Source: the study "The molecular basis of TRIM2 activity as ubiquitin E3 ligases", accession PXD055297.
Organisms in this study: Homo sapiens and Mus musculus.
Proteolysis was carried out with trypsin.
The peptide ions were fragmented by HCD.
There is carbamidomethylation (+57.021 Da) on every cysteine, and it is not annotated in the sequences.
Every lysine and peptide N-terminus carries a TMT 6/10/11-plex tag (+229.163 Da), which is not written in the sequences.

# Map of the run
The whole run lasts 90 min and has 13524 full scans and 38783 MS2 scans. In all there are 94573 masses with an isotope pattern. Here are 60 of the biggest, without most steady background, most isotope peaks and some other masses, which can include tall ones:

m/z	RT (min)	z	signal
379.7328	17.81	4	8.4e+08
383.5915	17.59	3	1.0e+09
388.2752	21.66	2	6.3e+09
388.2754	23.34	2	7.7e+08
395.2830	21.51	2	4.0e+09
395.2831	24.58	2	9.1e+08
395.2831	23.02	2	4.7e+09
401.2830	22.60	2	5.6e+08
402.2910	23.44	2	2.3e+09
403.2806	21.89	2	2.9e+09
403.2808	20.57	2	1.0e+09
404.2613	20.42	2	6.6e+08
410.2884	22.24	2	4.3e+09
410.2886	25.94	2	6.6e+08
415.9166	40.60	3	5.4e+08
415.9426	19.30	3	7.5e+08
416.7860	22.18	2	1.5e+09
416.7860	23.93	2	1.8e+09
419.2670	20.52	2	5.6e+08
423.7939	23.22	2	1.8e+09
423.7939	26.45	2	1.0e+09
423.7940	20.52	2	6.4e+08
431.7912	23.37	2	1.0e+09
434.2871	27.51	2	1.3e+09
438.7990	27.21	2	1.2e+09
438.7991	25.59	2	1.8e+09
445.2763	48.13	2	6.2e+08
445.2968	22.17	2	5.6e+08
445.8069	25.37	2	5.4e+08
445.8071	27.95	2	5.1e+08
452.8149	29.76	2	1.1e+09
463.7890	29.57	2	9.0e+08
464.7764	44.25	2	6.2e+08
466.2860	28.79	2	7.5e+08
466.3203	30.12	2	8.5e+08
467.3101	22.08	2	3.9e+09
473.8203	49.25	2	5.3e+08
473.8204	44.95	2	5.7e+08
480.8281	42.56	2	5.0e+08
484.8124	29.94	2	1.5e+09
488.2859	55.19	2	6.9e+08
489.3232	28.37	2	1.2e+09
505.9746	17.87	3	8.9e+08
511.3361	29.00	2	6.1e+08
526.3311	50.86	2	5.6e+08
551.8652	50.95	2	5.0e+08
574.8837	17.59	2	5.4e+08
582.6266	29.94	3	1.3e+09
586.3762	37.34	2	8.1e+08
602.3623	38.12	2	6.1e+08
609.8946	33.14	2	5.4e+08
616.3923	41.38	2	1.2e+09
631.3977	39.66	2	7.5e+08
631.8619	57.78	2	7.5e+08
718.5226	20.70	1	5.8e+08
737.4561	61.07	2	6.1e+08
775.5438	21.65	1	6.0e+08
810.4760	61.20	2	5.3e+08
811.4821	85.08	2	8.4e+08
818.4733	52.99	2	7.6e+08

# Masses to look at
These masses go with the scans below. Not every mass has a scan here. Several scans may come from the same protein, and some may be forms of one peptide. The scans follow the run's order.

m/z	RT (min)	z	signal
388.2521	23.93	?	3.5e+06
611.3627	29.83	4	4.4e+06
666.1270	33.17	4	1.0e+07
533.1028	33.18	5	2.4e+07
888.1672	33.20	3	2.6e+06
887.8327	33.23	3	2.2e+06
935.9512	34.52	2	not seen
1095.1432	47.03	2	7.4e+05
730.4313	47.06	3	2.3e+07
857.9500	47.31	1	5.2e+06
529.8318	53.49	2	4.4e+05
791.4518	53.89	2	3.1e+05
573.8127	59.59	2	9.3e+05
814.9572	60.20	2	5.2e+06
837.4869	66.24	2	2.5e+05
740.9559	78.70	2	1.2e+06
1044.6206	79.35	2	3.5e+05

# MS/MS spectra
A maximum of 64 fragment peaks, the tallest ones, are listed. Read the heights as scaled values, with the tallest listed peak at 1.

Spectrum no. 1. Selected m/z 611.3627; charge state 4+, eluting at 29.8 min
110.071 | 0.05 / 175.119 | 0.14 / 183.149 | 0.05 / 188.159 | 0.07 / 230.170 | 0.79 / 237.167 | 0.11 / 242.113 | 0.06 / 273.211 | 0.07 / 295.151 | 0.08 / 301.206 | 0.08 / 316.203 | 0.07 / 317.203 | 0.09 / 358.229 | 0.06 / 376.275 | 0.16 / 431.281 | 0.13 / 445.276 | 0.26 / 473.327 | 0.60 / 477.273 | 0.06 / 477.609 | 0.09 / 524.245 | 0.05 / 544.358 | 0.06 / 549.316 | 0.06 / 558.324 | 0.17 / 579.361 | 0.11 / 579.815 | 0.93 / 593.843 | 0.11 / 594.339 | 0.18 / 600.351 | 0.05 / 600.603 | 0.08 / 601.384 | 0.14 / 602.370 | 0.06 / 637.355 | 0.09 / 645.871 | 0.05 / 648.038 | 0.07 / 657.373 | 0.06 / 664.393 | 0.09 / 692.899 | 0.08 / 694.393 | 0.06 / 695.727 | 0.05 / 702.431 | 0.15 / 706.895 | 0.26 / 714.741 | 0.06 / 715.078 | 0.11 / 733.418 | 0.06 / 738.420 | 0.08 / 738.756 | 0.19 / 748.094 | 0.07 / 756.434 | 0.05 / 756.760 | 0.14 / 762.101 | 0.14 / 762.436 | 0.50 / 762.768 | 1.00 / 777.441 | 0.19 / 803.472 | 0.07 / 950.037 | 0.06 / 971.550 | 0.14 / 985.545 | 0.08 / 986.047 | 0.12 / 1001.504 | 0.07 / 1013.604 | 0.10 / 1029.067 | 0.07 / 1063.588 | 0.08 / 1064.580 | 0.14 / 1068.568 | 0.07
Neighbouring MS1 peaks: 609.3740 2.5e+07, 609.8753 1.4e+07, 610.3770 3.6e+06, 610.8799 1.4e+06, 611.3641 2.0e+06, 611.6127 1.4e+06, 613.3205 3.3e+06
Peak annotations: y1 = 376.275 | y2 = 473.327 | y2++ = 237.167 | y3 = 544.358 | y4 = 601.384 | y5 = 702.431 | y6 = 803.472 | y8 = 1013.604 | y11++ = 664.393 | y13++ = 777.441 | y16+++ = 695.727 | y17+++ = 714.741 | b1 = 301.206 | b2 = 358.229 | b5++ = 445.276 | b7++ = 558.324 | b8++ = 593.843 | b9++ = 637.355 | b10+++ = 477.273 | b15++ = 950.037 | b16++ = 985.545 | b16+++ = 657.373 | b7-H2O++ = 549.316 | b10-NH3++ = 706.895 | a1 = 273.211 | cleaved tag = 230.170 | b10+++ isotope = 477.609 | y17+++ isotope = 715.078 | b16++ isotope = 986.047
Match: AGSSKPEASRPLTTGAPK
Posterior probability: 99%
From: NADH:ubiquinone oxidoreductase core subunit V3 (Ndufv3, Q3U422)

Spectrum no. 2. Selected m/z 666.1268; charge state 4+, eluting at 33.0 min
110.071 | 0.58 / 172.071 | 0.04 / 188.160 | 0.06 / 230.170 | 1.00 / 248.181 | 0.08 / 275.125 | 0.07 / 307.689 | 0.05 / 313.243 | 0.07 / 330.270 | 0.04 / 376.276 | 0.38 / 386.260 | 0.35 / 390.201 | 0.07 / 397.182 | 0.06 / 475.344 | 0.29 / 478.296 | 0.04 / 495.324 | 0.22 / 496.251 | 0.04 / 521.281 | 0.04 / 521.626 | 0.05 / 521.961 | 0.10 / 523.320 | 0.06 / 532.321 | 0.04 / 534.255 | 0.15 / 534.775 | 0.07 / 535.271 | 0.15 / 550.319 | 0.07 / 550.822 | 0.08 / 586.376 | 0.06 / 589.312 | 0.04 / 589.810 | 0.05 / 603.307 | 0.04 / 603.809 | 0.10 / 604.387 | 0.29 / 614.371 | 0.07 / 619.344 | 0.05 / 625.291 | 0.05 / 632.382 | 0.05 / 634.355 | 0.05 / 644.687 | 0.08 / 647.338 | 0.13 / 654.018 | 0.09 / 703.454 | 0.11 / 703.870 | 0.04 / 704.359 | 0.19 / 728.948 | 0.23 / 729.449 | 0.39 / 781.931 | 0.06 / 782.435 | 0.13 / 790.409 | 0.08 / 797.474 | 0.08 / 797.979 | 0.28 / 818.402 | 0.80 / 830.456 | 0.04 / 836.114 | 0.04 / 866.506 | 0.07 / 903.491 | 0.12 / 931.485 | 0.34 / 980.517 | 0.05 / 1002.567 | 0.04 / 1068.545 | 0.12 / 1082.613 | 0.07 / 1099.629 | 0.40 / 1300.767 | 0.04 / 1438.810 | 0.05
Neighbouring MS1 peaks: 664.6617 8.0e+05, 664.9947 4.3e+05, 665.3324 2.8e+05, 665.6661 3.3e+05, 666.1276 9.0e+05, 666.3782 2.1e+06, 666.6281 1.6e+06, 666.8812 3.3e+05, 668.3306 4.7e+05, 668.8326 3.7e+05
Peak annotations: y1 = 376.276 | y2 = 475.344 | y3 = 604.387 | y4 = 703.454 | y9 = 1099.629 | y9++ = 550.319 | y10++ = 728.948 | y11++ = 797.474 | b1 = 390.201 | b3 = 534.255 | b4 = 647.338 | b5 = 704.359 | b6 = 818.402 | b7 = 931.485 | b8 = 1068.545 | b8++ = 534.775 | b9++ = 603.307 | b10++ = 781.931 | b10+++ = 521.626 | b11++ = 830.456 | y3-H2O = 586.376 | y9-NH3 = 1082.613 | a4 = 619.344 | a6 = 790.409 | a7 = 903.491 | int. GN = 172.071 | int. HH = 275.125 | int. PGGGQ = 397.182 | int. HK = 495.324 | int. PGGGQV = 496.251 | int. HHK = 632.382 | immonium H = 110.071 | cleaved tag = 230.170 | y9++ isotope = 550.822 | y10++ isotope = 729.449
Match: CGSLGNIHHKPGGGQVEVK
Posterior probability: 99%
From: Microtubule-associated protein tau (Mapt, P10637)

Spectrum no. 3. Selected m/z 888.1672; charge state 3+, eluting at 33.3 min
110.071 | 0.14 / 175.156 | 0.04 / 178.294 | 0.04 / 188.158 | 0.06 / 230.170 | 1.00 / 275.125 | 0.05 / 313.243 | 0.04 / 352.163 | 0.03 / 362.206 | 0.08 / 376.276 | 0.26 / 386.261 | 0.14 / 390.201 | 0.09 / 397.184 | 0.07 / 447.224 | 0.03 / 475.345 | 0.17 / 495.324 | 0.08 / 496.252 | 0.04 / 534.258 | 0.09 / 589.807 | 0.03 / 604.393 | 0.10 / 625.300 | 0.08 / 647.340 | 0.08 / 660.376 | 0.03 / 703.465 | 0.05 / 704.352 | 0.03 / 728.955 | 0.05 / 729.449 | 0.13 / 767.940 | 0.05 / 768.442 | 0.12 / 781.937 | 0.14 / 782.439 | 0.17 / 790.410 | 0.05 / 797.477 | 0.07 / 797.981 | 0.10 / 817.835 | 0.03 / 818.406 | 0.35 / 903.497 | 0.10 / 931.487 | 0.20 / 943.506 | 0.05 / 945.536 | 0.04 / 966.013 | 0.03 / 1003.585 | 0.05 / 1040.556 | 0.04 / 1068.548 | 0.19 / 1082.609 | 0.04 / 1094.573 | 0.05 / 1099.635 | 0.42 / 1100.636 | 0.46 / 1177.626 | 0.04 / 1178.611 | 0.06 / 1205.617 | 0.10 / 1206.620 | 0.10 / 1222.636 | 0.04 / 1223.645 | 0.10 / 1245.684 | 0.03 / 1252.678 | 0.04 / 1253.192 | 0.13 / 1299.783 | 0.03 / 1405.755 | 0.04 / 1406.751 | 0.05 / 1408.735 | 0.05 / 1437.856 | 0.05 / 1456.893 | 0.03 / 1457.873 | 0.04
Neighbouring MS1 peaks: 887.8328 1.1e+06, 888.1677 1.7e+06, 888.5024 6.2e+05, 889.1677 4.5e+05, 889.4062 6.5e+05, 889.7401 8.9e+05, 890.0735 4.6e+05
Peak annotations: y1 = 376.276 | y2 = 475.345 | y3 = 604.393 | y4 = 703.465 | y9 = 1099.635 | y10 = 1456.893 | y10++ = 728.955 | y11++ = 797.477 | b1 = 390.201 | b2 = 447.224 | b3 = 534.258 | b4 = 647.340 | b5 = 704.352 | b6 = 818.406 | b7 = 931.487 | b8 = 1068.548 | b9 = 1205.617 | b10++ = 781.937 | y9-NH3 = 1082.609 | a1 = 362.206 | a6 = 790.410 | a7 = 903.497 | a8 = 1040.556 | int. HH = 275.125 | int. PGGGQ = 397.184 | int. HK = 495.324 | int. PGGGQV = 496.252 | immonium H = 110.071 | cleaved tag = 230.170 | b10++ isotope = 782.439 | y11++ isotope = 797.981 | y9 isotope = 1100.636 | b9 isotope = 1206.620
Match: CGSLGNIHHKPGGGQVEVK picked at isotope +1
Posterior probability: 99%
From: Microtubule-associated protein tau (Mapt, P10637)

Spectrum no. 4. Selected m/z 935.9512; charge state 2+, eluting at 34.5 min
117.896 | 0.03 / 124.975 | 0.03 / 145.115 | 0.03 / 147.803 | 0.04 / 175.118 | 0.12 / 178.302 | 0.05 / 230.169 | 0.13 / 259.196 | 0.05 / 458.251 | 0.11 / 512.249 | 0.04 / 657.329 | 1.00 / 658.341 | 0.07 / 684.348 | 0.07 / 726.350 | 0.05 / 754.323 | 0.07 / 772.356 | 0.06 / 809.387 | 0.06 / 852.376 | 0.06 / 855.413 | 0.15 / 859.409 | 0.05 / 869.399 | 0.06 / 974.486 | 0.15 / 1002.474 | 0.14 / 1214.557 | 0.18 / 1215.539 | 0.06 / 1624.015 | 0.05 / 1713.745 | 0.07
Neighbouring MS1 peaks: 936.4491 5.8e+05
Peak annotations: y1 = 175.118 | y7 = 657.329 | y8 = 772.356 | y9 = 869.399 | b4 = 458.251 | b6 = 684.348 | b9 = 855.413 | b10 = 1002.474 | b12 = 1214.557 | y5-NH3 = 512.249 | y9-NH3 = 852.376 | a1 = 259.196 | a10 = 974.486 | cleaved tag = 230.169
Match: GGGGPEGGGFPN(+0.98)GAGPAER
Posterior probability: 90%
From: Polyadenylate-binding protein-interacting protein 1 (Paip1, F6Y616)

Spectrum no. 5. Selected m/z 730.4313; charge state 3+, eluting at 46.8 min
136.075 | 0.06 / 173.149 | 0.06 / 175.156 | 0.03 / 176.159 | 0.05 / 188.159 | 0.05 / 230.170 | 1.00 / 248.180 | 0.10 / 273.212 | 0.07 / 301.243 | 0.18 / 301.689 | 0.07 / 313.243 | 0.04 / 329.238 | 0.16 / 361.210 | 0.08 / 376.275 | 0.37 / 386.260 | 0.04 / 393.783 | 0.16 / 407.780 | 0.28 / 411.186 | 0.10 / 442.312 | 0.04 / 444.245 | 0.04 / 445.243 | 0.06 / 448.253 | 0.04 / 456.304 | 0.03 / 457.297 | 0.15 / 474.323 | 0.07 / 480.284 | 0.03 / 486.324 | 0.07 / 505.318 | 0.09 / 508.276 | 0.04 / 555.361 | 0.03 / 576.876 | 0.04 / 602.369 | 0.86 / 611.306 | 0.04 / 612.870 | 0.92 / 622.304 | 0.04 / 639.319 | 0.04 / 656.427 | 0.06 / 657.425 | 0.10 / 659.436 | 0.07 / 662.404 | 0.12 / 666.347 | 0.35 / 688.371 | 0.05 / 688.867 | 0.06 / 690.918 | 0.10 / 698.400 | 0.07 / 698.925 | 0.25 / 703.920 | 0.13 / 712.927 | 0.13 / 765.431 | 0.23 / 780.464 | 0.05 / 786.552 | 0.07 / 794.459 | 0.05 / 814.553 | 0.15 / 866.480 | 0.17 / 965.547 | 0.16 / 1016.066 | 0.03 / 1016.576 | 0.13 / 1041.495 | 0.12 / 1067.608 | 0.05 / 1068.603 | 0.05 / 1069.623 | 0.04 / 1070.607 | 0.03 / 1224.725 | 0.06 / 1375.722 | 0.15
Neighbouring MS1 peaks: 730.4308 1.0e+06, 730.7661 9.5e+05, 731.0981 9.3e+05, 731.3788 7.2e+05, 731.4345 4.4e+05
Peak annotations: y1 = 376.275 | y2 = 505.318 | y3 = 602.369 | y3++ = 301.689 | y4 = 765.431 | y5 = 866.480 | y6 = 965.547 | y10 = 1375.722 | y10++ = 688.371 | b1 = 329.238 | b2 = 457.297 | b3 = 814.553 | b3++ = 407.780 | b4++ = 456.304 | b6++ = 555.361 | b7 = 1224.725 | b7++ = 612.870 | b8++ = 662.404 | b9++ = 712.927 | b10++ = 794.459 | b9-H2O++ = 703.920 | a1 = 301.243 | a3 = 786.552 | int. PPTD = 411.186 | int. QK = 486.324 | int. PPTDVT = 611.306 | immonium Y = 136.075 | cleaved tag = 230.170 | y10++ isotope = 688.867
Match: VQKPPTDVTYPEK
Posterior probability: 99%
From: NADH:ubiquinone oxidoreductase core subunit V3 (Ndufv3, Q3U422)

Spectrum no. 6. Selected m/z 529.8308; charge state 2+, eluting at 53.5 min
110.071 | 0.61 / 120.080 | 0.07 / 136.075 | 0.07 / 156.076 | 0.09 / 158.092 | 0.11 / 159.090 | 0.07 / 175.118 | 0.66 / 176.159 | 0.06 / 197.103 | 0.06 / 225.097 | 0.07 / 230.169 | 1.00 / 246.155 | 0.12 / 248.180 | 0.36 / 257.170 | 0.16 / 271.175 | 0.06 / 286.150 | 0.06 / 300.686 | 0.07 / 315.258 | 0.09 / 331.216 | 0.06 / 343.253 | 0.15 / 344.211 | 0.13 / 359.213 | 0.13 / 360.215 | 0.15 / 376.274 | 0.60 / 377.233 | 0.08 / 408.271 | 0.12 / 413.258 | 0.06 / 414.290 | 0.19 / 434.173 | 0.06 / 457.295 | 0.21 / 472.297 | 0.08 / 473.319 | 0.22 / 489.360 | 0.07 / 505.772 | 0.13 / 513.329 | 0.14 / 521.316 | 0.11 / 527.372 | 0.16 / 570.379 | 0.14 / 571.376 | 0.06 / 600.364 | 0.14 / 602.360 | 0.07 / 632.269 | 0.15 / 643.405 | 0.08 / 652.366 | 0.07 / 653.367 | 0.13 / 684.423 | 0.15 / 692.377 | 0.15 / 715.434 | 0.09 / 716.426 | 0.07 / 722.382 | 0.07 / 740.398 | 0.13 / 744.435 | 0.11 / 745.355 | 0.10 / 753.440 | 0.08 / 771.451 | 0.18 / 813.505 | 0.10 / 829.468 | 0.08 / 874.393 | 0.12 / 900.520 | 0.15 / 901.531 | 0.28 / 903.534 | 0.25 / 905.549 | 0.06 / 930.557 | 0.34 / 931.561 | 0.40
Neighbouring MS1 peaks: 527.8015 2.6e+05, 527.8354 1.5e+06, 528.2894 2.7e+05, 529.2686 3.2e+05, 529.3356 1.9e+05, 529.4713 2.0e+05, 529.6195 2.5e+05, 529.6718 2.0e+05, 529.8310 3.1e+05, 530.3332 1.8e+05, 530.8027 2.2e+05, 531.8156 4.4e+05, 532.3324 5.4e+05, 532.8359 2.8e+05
Peak annotations: y1 = 175.118 | y5 = 602.360 | b1 = 344.211 | b2 = 457.295 | b3 = 570.379 | b4 = 684.423 | b5 = 771.451 | y1-NH3 = 158.092 | y2-NH3 = 271.175 | b5-H2O = 753.440 | prec-NH3++ = 521.316 | cleaved tag = 230.169
Match: NILNSIR
Posterior probability: 98%
From: Endothelin-converting enzyme-like 1 (Ecel1, Q9JMI0)

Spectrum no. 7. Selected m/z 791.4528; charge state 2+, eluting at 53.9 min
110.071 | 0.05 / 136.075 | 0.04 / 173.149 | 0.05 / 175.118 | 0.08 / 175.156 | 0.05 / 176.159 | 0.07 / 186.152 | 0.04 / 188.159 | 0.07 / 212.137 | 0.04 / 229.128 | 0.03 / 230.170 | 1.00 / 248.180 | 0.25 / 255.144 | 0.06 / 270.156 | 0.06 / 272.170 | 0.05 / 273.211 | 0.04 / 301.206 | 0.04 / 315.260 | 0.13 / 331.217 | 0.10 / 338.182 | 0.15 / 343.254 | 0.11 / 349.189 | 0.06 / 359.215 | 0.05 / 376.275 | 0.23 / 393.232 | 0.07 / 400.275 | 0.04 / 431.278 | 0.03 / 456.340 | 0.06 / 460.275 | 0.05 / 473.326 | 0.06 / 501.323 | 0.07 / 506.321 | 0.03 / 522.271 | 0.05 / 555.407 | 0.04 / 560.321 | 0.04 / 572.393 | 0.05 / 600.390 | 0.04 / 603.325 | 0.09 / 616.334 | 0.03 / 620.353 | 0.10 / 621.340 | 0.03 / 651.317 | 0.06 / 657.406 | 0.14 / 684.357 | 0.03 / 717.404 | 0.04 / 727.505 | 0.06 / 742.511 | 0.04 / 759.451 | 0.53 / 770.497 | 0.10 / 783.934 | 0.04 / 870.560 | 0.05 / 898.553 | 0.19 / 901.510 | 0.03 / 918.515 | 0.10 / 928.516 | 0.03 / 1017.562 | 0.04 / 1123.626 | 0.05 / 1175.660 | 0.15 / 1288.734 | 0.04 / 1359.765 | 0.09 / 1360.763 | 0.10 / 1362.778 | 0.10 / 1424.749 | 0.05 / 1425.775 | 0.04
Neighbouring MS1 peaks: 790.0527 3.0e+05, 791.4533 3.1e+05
Peak annotations: y1 = 175.118 | y2 = 272.170 | b1 = 343.254 | b2 = 400.275 | b3 = 501.323 | b4 = 600.390 | b5 = 657.406 | b6 = 770.497 | b7 = 898.553 | y2-NH3 = 255.144 | y6-CH4SO = 620.353 | y9-CH4SO = 918.515 | a1 = 315.260 | a3 = 473.326 | a4 = 572.393 | a7 = 870.560 | prec-CH4SO++ = 759.451 | cleaved tag = 230.170
Match: IGTVGLQPPAM(+15.99)PR
Posterior probability: 99%
From: Histone acetyltransferase (Kat7, A0AA74KSS6)

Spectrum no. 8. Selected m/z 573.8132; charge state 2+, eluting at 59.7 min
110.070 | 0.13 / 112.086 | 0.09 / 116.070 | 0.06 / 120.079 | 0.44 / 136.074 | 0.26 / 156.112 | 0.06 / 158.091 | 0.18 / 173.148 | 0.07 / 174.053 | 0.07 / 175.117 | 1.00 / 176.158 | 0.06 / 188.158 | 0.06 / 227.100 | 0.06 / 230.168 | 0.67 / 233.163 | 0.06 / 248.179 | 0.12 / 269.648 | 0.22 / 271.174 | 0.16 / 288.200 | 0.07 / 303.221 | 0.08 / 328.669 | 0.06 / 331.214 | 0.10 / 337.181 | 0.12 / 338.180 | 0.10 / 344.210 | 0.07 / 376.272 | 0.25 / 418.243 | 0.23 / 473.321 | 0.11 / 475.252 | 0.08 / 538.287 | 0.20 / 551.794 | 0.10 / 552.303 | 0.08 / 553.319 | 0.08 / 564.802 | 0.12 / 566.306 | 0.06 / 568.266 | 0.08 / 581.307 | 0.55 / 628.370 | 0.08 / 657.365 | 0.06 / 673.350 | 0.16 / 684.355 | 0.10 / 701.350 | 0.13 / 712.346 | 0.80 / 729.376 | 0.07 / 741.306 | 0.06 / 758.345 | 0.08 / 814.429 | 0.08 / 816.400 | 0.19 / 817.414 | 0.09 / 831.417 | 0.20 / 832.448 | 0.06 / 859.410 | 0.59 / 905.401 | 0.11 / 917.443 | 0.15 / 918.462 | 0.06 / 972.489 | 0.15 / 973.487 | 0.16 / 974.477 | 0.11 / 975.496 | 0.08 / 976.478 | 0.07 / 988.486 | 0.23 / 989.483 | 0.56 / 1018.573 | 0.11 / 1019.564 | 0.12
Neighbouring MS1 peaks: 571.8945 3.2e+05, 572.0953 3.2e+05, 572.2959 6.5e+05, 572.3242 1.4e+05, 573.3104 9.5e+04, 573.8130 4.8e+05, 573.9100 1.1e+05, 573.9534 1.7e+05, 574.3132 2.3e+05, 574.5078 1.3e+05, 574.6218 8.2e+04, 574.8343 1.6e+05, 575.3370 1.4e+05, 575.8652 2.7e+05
Peak annotations: y1 = 175.117 | y2 = 288.200 | y4 = 566.306 | y6 = 816.400 | b1 = 331.214 | b2 = 418.243 | b3 = 581.307 | b4 = 712.346 | b5 = 859.410 | b6 = 972.489 | y1-NH3 = 158.091 | y2-NH3 = 271.174 | a1 = 303.221 | a4 = 684.355 | a5 = 831.417 | prec-H2O++ = 564.802 | immonium R-NH3 = 112.086 | immonium F = 120.079 | immonium Y = 136.074 | cleaved tag = 230.168 | b6 isotope = 973.487
Match: TSYMFLR
Posterior probability: 95%
From: [Pyruvate dehydrogenase (acetyl-transferring)] kinase isozyme 3, mitochondrial (Pdk3, Q922H2)

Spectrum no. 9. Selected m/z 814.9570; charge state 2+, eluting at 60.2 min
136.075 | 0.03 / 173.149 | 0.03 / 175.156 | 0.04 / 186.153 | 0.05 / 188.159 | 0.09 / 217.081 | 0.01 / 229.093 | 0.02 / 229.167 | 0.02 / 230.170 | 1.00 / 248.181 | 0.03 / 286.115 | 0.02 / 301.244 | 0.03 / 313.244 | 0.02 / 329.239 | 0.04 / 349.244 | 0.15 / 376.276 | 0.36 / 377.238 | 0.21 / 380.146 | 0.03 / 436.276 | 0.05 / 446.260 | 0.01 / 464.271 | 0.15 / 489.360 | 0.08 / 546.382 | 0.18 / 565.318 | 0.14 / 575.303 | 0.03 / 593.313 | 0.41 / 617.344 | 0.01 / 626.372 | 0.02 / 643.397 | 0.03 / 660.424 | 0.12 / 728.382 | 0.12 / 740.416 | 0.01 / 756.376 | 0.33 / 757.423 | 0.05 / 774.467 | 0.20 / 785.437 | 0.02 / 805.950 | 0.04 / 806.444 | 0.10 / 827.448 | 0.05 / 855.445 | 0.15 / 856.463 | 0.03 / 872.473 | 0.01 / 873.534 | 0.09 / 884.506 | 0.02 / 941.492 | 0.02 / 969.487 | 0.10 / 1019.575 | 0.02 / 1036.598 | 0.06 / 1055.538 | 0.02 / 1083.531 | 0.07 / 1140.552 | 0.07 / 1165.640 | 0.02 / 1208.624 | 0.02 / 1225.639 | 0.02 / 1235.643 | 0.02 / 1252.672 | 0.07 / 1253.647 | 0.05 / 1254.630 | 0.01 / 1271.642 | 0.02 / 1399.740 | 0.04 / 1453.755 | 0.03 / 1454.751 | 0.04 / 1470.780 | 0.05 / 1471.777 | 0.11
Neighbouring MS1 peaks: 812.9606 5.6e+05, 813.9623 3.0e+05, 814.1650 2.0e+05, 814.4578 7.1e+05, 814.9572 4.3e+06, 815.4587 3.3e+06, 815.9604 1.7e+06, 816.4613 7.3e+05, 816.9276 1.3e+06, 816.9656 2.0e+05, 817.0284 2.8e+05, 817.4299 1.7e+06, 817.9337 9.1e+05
Peak annotations: y1 = 376.276 | y2 = 489.360 | y3 = 546.382 | y4 = 660.424 | y5 = 774.467 | y6 = 873.534 | y7 = 1036.598 | y8 = 1165.640 | y9 = 1252.672 | b1 = 377.238 | b2 = 464.271 | b3 = 593.313 | b4 = 756.376 | b5 = 855.445 | b6 = 969.487 | b7 = 1083.531 | b8 = 1140.552 | b9 = 1253.647 | y4-NH3 = 643.397 | y7-NH3 = 1019.575 | b2-H2O = 446.260 | b3-H2O = 575.303 | a1 = 349.244 | a2 = 436.276 | a3 = 565.318 | a4 = 728.382 | a5 = 827.448 | a6 = 941.492 | a7 = 1055.538 | a9 = 1225.639 | prec-H2O++ = 805.950 | prec-NH3++ = 806.444 | int. SE = 217.081 | int. NN = 229.093 | int. NNG = 286.115 | int. SEY = 380.146 | immonium Y = 136.075 | cleaved tag = 230.170
Match: FSEYVNNGLK
Posterior probability: 99%
From: Mitochondrial import inner membrane translocase subunit Tim21 (Timm21, Q8CCM6)

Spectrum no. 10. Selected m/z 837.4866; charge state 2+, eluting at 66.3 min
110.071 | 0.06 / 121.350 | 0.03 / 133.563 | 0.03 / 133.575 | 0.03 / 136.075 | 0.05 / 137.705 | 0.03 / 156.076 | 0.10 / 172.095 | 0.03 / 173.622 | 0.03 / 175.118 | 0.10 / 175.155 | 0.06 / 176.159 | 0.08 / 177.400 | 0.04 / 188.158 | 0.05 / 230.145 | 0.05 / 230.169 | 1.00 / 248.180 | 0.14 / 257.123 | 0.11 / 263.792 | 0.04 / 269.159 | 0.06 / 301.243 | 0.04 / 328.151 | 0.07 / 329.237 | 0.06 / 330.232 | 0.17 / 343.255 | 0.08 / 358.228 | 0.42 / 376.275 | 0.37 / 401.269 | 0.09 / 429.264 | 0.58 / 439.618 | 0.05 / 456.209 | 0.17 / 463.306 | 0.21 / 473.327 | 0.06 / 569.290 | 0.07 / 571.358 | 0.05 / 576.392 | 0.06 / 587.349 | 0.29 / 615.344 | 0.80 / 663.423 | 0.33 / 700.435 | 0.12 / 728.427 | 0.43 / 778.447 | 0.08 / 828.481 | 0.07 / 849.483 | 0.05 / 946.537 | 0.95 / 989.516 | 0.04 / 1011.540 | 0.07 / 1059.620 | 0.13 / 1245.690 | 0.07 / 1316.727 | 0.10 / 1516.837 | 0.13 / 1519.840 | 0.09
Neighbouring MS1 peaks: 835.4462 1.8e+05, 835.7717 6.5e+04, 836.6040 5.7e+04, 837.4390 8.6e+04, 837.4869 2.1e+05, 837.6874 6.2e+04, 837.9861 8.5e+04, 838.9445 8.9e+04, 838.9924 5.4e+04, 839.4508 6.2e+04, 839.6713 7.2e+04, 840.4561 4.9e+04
Peak annotations: y1 = 376.275 | y2 = 463.306 | y3 = 576.392 | y4 = 663.423 | y5 = 778.447 | y6 = 849.483 | y7 = 946.537 | y8 = 1059.620 | y9 = 1245.690 | y10 = 1316.727 | b1 = 358.228 | b2 = 429.264 | b3 = 615.344 | b4 = 728.427 | b7 = 1011.540 | a1 = 330.232 | a2 = 401.269 | a3 = 587.349 | a4 = 700.435 | prec-H2O++ = 828.481 | cleaved tag = 230.169
Match: QAWIPADSLSK
Posterior probability: 99%
From: Adenomatous polyposis coli protein 2 (Apc2, Q9Z1K7)

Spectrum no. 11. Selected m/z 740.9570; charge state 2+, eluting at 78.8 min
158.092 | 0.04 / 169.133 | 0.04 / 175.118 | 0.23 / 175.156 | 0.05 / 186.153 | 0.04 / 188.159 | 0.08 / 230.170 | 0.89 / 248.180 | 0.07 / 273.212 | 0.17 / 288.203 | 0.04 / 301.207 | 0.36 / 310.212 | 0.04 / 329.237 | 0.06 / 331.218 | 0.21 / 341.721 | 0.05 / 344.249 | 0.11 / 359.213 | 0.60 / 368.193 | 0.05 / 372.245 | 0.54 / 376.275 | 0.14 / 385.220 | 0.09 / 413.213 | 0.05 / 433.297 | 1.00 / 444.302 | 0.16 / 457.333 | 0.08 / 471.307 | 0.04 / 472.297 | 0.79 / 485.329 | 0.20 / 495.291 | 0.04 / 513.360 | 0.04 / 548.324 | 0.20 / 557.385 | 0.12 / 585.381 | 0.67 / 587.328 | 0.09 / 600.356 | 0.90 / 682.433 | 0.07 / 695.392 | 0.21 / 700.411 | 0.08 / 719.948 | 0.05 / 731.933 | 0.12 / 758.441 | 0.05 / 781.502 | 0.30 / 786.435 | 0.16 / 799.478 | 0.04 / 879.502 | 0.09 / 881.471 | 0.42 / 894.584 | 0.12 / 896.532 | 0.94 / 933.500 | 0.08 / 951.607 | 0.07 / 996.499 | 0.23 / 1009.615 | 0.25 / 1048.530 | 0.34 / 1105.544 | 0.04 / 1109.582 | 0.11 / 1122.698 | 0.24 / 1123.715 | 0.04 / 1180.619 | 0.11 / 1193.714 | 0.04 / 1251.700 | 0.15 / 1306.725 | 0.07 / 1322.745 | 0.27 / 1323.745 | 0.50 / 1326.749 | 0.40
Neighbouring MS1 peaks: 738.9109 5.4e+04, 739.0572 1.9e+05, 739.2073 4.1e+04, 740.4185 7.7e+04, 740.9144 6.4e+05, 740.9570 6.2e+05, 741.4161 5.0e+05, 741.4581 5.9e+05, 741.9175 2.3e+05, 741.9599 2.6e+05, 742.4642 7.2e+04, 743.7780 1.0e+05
Peak annotations: y1 = 175.118 | y2 = 288.203 | y5 = 587.328 | y6 = 700.411 | y7 = 799.478 | y8 = 896.532 | y9 = 1009.615 | y10 = 1122.698 | b1 = 359.213 | b2 = 472.297 | b3 = 585.381 | b4 = 682.433 | b5 = 781.502 | b6 = 894.584 | b7 = 951.607 | b9 = 1193.714 | y1-NH3 = 158.092 | y3-NH3 = 385.220 | y8-NH3 = 879.502 | a1 = 331.218 | a2 = 444.302 | a3 = 557.385 | int. LPV = 310.212 | int. IGQN = 413.213 | int. PVIGQ = 495.291 | cleaved tag = 230.170
Match: ELLPVIGQNLR
Posterior probability: 99%
From: Protein HIRA (Hira, Q61666)

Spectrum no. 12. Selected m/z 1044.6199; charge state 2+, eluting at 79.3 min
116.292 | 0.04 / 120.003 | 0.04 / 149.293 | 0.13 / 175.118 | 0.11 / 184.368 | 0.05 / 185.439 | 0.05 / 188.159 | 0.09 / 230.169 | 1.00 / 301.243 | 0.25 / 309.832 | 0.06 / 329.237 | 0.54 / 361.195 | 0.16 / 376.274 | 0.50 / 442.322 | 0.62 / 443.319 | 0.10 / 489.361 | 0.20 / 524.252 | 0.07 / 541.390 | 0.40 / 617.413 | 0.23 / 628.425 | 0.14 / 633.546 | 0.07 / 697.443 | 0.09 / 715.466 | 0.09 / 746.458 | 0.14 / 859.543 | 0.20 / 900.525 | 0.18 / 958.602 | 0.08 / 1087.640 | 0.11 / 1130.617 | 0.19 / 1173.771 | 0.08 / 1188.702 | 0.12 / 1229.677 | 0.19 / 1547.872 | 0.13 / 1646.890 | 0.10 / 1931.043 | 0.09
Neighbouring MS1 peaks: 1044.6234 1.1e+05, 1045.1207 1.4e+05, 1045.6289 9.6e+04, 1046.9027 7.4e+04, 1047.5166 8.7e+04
Peak annotations: y1 = 376.274 | y2 = 489.361 | y3 = 617.413 | y4 = 746.458 | y5 = 859.543 | y6 = 958.602 | y7 = 1087.640 | y8 = 1188.702 | y12 = 1547.872 | y13 = 1646.890 | b1 = 329.237 | b2 = 442.322 | b3 = 541.390 | b4 = 628.425 | b5 = 715.466 | b7 = 900.525 | b9 = 1130.617 | b10 = 1229.677 | b5-H2O = 697.443 | a1 = 301.243 | cleaved tag = 230.169
Match: VLVSSGQTEVLEQLK
Posterior probability: 99%
From: Adenomatous polyposis coli protein 2 (Apc2, Q9Z1K7)

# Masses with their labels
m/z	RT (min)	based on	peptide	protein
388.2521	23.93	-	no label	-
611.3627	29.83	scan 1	AGSSKPEASRPLTTGAPK	Ndufv3
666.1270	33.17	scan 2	CGSLGNIHHKPGGGQVEVK	Mapt
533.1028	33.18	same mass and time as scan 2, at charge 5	CGSLGNIHHKPGGGQVEVK	Mapt
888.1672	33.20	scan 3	CGSLGNIHHKPGGGQVEVK picked at isotope +1	Mapt
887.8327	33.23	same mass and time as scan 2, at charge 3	CGSLGNIHHKPGGGQVEVK	Mapt
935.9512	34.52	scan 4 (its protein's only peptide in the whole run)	GGGGPEGGGFPN(+0.98)GAGPAER	Paip1 (rests on one peptide)
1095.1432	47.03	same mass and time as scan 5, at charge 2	VQKPPTDVTYPEK	Ndufv3
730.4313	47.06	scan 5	VQKPPTDVTYPEK	Ndufv3
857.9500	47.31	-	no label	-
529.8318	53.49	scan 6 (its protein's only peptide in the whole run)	NILNSIR	Ecel1 (rests on one peptide)
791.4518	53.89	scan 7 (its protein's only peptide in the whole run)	IGTVGLQPPAM(+15.99)PR	Kat7 (rests on one peptide)
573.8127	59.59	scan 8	TSYMFLR	Pdk3
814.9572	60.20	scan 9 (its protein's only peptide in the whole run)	FSEYVNNGLK	Timm21 (rests on one peptide)
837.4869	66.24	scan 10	QAWIPADSLSK	Apc2
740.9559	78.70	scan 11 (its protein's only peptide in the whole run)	ELLPVIGQNLR	Hira (rests on one peptide)
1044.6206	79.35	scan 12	VLVSSGQTEVLEQLK	Apc2

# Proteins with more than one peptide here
- Scans 1 and 5: 2 peptides of NADH:ubiquinone oxidoreductase core subunit V3 (Ndufv3, Q3U422). These scans cover residues 184-201 and 212-224 of its 468 residues.
- Scans 10 and 12: 2 peptides of Adenomatous polyposis coli protein 2 (Apc2, Q9Z1K7). These scans cover residues 63-77 and 1019-1029 of its 2274 residues.